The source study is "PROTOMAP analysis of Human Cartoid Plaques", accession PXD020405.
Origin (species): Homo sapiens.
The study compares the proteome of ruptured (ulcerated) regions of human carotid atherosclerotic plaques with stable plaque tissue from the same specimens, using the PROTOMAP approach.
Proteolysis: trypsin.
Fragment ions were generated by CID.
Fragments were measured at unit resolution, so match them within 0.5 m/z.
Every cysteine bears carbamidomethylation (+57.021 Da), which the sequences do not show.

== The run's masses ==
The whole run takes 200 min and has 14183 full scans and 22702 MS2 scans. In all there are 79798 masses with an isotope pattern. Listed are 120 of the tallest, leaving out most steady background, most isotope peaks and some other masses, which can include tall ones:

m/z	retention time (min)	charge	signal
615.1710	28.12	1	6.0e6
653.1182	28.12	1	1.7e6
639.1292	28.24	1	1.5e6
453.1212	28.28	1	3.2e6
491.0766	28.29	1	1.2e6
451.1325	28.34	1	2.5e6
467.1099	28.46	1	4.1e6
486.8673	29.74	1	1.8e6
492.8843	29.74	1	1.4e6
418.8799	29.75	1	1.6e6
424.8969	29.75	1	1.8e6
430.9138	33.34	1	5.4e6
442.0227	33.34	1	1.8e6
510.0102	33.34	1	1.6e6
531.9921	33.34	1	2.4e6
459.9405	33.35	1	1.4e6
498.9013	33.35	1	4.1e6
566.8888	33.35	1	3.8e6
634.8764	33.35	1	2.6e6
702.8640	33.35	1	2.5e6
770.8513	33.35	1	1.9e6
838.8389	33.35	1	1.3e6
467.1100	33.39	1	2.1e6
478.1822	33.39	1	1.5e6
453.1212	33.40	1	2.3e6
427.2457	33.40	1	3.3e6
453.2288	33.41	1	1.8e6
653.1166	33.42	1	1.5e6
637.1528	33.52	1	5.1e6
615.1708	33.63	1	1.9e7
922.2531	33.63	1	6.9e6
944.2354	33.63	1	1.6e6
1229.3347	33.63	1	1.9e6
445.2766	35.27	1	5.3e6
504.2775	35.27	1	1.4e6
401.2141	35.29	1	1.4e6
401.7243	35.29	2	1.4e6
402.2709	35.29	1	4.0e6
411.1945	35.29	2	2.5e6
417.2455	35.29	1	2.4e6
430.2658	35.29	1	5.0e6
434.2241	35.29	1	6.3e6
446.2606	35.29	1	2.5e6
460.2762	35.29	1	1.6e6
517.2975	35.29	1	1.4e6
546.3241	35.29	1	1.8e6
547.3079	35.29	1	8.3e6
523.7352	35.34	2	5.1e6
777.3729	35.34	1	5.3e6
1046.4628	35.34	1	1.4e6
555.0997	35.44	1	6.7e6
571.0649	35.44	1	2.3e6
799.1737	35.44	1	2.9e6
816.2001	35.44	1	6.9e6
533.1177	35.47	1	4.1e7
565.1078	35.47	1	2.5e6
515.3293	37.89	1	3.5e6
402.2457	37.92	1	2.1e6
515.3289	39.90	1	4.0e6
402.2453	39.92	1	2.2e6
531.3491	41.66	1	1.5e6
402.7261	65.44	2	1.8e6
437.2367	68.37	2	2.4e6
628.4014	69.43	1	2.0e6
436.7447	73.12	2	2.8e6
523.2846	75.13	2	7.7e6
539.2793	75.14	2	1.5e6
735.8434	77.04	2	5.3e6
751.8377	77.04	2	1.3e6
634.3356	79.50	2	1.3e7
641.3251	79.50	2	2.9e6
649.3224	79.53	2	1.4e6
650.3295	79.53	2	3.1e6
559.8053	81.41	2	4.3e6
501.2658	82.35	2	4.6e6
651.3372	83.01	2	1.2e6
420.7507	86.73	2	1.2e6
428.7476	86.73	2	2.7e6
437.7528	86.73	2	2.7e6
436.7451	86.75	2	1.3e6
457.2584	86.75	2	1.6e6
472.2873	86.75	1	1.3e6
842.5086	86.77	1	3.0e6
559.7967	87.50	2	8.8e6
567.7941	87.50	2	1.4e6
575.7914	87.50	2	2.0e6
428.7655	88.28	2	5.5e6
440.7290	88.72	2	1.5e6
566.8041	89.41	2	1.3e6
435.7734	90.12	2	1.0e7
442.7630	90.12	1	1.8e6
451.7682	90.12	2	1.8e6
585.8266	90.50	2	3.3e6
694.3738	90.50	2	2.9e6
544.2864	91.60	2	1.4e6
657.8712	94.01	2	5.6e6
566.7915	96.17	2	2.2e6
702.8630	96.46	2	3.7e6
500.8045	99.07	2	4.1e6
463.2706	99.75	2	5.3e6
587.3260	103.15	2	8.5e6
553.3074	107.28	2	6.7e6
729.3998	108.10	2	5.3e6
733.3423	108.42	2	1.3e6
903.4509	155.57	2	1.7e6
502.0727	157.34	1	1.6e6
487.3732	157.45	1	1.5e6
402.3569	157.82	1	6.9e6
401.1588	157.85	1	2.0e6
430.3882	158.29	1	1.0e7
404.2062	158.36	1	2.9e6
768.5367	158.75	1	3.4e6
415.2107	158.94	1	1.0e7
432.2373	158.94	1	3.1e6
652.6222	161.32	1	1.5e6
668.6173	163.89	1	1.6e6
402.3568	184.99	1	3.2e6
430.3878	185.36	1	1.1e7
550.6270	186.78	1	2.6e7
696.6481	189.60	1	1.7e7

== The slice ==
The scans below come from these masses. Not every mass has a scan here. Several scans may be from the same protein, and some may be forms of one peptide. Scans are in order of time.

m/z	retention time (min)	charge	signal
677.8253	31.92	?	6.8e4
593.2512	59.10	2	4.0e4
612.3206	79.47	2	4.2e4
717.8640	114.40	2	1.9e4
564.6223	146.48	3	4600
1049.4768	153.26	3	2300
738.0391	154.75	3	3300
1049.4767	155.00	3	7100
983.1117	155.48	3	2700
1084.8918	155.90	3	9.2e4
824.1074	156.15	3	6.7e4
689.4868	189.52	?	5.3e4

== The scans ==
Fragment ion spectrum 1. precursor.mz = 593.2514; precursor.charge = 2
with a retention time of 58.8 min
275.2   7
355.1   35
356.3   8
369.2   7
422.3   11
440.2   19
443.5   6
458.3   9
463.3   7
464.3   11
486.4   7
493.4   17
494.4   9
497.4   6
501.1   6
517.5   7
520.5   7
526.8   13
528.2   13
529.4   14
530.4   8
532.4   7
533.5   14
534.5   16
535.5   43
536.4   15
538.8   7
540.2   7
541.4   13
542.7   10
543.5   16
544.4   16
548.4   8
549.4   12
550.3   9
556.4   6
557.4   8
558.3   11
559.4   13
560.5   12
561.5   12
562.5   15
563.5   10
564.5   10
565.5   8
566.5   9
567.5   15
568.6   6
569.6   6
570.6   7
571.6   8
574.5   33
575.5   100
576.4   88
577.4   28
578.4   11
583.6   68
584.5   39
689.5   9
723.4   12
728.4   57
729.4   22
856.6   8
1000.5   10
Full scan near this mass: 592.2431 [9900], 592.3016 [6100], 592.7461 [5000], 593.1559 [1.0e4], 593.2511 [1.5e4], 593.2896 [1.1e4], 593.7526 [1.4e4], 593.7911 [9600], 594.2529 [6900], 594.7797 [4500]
Ranking:
  GQGSS(ph)PVAM(ox)QK (high)
  GQGS(ph)SPVAM(ox)QK (very low)
Too few site-determining ions to place the modification firmly.
Source protein: Vinculin (VCL, P18206)
Explained peaks under the best match:
ion	m/z
y2	275.2
y3	422.3
y4	493.4
b5	497.4
precursor-H3PO4++	544.4
y6	689.5
y9	1000.5

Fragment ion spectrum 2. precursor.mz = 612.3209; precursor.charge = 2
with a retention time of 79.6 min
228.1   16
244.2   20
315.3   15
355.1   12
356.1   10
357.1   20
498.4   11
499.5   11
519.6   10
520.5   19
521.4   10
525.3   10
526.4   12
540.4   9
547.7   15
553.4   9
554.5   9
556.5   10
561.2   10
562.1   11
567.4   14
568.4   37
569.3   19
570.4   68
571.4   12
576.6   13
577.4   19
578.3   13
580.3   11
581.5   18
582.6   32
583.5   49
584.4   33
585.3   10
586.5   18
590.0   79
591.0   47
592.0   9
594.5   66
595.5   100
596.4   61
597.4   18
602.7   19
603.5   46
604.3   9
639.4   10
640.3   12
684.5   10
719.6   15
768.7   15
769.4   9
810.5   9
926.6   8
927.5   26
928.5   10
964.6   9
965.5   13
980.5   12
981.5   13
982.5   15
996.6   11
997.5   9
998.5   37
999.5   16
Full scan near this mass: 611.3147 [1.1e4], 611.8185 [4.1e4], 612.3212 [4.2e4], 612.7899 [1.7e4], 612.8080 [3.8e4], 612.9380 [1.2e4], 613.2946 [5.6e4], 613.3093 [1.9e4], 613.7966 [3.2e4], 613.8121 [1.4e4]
Ranking: unassigned

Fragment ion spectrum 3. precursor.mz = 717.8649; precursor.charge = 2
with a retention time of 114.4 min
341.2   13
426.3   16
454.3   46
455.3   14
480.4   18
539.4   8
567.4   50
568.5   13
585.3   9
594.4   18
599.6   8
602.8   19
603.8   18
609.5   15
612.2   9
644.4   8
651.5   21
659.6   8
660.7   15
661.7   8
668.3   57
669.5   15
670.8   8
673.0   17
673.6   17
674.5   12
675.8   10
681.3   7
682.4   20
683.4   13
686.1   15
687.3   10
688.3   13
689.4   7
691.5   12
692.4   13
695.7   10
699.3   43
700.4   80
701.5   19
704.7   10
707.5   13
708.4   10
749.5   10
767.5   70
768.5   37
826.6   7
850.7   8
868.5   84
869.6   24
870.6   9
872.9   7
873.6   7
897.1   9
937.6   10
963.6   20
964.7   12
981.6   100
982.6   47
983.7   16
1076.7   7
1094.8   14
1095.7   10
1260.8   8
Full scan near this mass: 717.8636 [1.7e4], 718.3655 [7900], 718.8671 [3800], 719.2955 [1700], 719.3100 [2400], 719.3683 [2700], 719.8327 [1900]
Ranking:
  DPQILTGTETFGR (very high)
Source protein: Integrin alpha-8 (ITGA8, P53708)
Explained peaks:
ion	m/z
b3	341.2
b4	454.3
b4 isotope	455.3
y4	480.4
a5	539.4
b5	567.4
b5 isotope	568.5
y5	609.5
y12++	660.7
b7-H2O	707.5
y7	767.5
y7 isotope	768.5
b8	826.6
y8-H2O	850.7
y8	868.5
y8 isotope	869.6
b9-H2O	937.6
y9-H2O	963.6
y9-H2O isotope	964.7
y9	981.6
y9 isotope	982.6
y10-H2O	1076.7
y10	1094.8
y10 isotope	1095.7
b12	1260.8

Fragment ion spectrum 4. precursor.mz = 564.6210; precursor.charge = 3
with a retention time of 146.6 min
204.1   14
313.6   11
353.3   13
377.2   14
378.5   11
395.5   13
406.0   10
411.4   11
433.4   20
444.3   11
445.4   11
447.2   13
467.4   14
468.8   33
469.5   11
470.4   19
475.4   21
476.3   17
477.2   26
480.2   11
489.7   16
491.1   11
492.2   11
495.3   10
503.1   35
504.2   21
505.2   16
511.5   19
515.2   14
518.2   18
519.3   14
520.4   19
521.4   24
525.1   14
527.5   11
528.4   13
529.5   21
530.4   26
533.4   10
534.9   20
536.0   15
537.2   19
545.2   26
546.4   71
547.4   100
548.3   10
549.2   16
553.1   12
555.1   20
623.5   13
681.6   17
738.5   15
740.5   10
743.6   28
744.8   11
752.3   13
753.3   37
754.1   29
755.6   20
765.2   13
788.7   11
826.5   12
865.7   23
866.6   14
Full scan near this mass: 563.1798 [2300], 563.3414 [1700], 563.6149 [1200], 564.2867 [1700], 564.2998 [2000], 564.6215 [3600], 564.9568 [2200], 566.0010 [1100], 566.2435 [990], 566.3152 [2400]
Ranking:
  NDDPIYFAEPRVVR isolated at M+1 (very low)
Source protein: Adhesion G-protein coupled receptor V1 (ADGRV1, Q8WXG9), if the peptide is right
Explained peaks:
ion	m/z
b7++	433.4
b8++	468.8
y4	529.5
b9++	533.4
y6	755.6
y7	826.5

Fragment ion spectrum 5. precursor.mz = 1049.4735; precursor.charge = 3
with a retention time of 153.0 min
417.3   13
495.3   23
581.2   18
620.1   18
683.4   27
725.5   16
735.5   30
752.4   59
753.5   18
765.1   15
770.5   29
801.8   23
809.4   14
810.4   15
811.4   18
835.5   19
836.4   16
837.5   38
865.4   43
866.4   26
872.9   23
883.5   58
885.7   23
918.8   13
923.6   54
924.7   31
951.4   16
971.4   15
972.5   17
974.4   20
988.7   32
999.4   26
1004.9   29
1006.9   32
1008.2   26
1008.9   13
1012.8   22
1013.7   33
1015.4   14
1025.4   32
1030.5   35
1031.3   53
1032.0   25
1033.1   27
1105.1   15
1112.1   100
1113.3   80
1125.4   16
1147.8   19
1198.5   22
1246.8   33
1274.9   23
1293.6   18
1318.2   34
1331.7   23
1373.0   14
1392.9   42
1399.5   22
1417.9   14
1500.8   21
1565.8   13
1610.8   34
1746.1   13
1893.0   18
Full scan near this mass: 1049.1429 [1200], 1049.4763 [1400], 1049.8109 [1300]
Ranking:
  ELLENPVQPINDMSYFGCLDSVM(ox)ENSK isolated at M+1 (low)
Source protein: Talin-1 (TLN1, Q9Y490), if the peptide is right
Explained peaks:
ion	m/z
b5-H2O	581.2
y7	810.4
b15++	872.9
b8	923.6
b8 isotope	924.7
b17++	974.4
y17++	1006.9
y19++	1112.1
y10	1198.5
b24++	1399.5
y13	1565.8

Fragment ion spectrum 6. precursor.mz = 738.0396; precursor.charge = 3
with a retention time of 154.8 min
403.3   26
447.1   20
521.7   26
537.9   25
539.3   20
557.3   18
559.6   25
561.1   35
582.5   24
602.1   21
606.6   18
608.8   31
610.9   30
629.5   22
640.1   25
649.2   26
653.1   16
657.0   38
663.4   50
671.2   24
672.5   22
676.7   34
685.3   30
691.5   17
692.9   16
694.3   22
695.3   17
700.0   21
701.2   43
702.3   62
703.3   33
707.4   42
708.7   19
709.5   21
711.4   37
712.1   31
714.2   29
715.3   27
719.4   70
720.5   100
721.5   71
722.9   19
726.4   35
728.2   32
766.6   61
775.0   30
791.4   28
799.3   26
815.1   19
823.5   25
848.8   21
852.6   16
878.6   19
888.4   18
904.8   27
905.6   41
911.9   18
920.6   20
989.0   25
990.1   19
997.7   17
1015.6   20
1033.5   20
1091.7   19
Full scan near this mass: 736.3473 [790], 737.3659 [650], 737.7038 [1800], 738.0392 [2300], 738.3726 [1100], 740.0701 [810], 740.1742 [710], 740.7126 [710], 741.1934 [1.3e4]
Ranking: not identified

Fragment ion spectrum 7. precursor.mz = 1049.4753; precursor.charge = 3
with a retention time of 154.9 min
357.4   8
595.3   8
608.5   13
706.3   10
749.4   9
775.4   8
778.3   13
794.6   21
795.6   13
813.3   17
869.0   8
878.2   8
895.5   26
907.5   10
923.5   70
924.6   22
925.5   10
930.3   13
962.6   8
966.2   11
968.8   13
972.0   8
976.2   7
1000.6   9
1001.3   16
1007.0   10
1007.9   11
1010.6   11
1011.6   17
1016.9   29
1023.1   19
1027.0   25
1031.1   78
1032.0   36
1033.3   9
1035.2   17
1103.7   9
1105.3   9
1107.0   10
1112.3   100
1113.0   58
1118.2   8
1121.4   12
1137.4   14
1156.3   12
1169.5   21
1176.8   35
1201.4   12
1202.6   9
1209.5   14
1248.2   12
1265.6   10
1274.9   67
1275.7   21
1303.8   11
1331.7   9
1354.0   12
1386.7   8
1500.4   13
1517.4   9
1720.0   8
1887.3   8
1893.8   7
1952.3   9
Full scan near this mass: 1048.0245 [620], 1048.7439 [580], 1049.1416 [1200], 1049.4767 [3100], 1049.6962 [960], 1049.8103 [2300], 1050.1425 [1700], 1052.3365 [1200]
Ranking:
  ELLENPVQPINDM(ox)SYFGCLDSVMENSK isolated at M+1 (low)
  ELLENPVQ(deam)PINDM(ox)SYFGCLDSVMENSK (very low)
  ELLENPVQPIN(deam)DM(ox)SYFGCLDSVMENSK (very low)
Source protein: Talin-1 (TLN1, Q9Y490), if the peptide is right
Explained peaks under the best match:
ion	m/z
y5	608.5
y13++	775.4
y7	794.6
b8	923.5
b8 isotope	924.6
y17++	1007.0
y19++	1112.3
b20++	1176.8
y12	1386.7

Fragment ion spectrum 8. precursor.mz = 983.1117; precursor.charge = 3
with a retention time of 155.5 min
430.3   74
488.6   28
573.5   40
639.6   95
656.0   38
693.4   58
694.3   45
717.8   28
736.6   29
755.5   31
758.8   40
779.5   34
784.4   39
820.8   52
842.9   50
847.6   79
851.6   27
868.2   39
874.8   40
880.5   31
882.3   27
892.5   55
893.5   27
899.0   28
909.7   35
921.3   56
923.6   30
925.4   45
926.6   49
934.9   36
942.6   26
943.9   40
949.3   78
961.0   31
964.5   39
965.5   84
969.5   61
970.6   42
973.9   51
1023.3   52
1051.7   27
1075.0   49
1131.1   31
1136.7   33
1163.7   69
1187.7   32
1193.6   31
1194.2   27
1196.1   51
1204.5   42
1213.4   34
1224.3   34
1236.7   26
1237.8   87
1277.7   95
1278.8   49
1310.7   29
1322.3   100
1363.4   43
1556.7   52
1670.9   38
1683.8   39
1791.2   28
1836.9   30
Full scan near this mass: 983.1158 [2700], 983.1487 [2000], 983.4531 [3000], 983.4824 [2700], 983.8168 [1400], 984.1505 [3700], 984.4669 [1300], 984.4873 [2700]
Ranking:
  NEGEGAYEAELFVM(ox)IPEEADYVGIER isolated at M+1 (moderate)
  N(deam)EGEGAYEAELFVM(ox)IPEEADYVGIER (very low)
The 1 Da shift has two readings: isotope or deamidation.
Source protein: Integrin alpha-8 (ITGA8, P53708), if the peptide is right
Explained peaks under the best match:
ion	m/z
b4	430.3
y5	573.5
y11++	639.6
y6	736.6
y7	851.6
y15++	892.5
b9	921.3
y16++	949.3
y9	1051.7
b21++	1187.7
y11	1277.7
y11 isotope	1278.8
b12	1310.7
b24++	1322.3
b14	1556.7

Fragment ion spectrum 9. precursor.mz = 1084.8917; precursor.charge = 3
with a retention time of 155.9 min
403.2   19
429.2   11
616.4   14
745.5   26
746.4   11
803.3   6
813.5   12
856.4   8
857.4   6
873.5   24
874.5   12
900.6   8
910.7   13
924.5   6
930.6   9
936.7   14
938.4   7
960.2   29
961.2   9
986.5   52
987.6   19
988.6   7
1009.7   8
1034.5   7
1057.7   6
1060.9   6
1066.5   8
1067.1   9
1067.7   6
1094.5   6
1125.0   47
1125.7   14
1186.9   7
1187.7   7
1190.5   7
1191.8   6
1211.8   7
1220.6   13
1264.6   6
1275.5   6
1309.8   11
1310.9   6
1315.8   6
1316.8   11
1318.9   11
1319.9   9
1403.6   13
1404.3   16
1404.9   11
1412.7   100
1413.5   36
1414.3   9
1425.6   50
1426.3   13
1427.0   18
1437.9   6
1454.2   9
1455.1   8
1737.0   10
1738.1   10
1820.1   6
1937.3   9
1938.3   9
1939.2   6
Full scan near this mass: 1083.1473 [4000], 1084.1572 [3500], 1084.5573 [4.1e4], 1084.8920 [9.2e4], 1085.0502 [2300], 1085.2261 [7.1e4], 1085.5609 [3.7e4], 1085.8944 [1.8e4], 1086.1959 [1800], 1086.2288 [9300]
Ranking:
  EEAVPEASPVTQAGASVITVETVIQENVGAQK isolated at M+1 (low)
  EEAVPEASPVTQ(deam)AGASVITVETVIQENVGAQK (very low)
  EEAVPEASPVTQAGASVITVETVIQ(deam)ENVGAQK (very low)
Source protein: Band 4.1-like protein 2 (EPB41L2, O43491), if the peptide is right
Explained peaks under the best match:
ion	m/z
y4	403.2
b4	429.2
y6	616.4
y7	745.5
y7 isotope	746.4
b8	813.5
y8-NH3	856.4
y8-NH3 isotope	857.4
y8	873.5
y8 isotope	874.5
b19-H2O++	910.7
b20-H2O++	960.2
y9	986.5
y9 isotope	987.6
b10	1009.7
b23-H2O++	1125.0
b12-H2O or y24++	1220.6
b13 or b26-H2O++	1309.8
y12	1315.8
b26++	1318.9
y28++	1412.7
b28++	1425.6
b15	1437.9
b29++	1454.2
b18	1737.0
b18 isotope	1738.1
b19-H2O	1820.1

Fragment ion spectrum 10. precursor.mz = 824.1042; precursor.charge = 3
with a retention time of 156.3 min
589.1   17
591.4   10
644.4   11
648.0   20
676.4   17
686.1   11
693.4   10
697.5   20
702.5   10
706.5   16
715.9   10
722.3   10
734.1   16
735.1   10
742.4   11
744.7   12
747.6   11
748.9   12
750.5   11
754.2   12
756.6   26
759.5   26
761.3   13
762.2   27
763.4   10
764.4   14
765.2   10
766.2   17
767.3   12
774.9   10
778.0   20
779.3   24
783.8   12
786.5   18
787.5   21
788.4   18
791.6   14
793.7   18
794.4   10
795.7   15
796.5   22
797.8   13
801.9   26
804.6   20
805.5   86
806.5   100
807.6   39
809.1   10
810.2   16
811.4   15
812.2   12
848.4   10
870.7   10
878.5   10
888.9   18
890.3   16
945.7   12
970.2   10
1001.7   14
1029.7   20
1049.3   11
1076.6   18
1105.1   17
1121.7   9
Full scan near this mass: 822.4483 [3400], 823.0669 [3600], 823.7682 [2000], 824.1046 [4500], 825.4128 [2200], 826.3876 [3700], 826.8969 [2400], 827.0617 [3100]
Ranking:
  GVAALTSDPAVQAIVLDTASDVLDK isolated at M+1 (moderate)
Source protein: Talin-1 (TLN1, Q9Y490), if the peptide is right
Explained peaks:
ion	m/z
b13++	591.4
b14++	648.0
y6	676.4
b15++ or b8-H2O	697.5
y14++	744.7
b16++	754.2
y8	848.4
y20++	1029.7
y10	1076.6
y22++	1121.7

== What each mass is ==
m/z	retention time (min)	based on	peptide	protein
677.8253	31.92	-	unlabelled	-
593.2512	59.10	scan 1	GQGSS(ph)PVAM(ox)QK (site uncertain)	VCL
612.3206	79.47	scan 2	unlabelled	-
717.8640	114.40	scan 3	DPQILTGTETFGR	ITGA8
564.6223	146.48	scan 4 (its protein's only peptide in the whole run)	NDDPIYFAEPRVVR isolated at M+1 (only a guess)	ADGRV1, if the peptide is right (rests on one peptide)
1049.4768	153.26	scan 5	ELLENPVQPINDMSYFGCLDSVM(ox)ENSK isolated at M+1 (uncertain)	TLN1, if the peptide is right
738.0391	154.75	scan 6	unlabelled	-
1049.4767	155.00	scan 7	ELLENPVQPINDM(ox)SYFGCLDSVMENSK isolated at M+1 (uncertain)	TLN1, if the peptide is right
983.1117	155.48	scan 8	NEGEGAYEAELFVM(ox)IPEEADYVGIER isolated at M+1 (uncertain)	ITGA8, if the peptide is right
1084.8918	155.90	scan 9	EEAVPEASPVTQAGASVITVETVIQENVGAQK isolated at M+1 (uncertain)	EPB41L2, if the peptide is right
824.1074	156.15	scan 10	GVAALTSDPAVQAIVLDTASDVLDK isolated at M+1 (uncertain)	TLN1, if the peptide is right
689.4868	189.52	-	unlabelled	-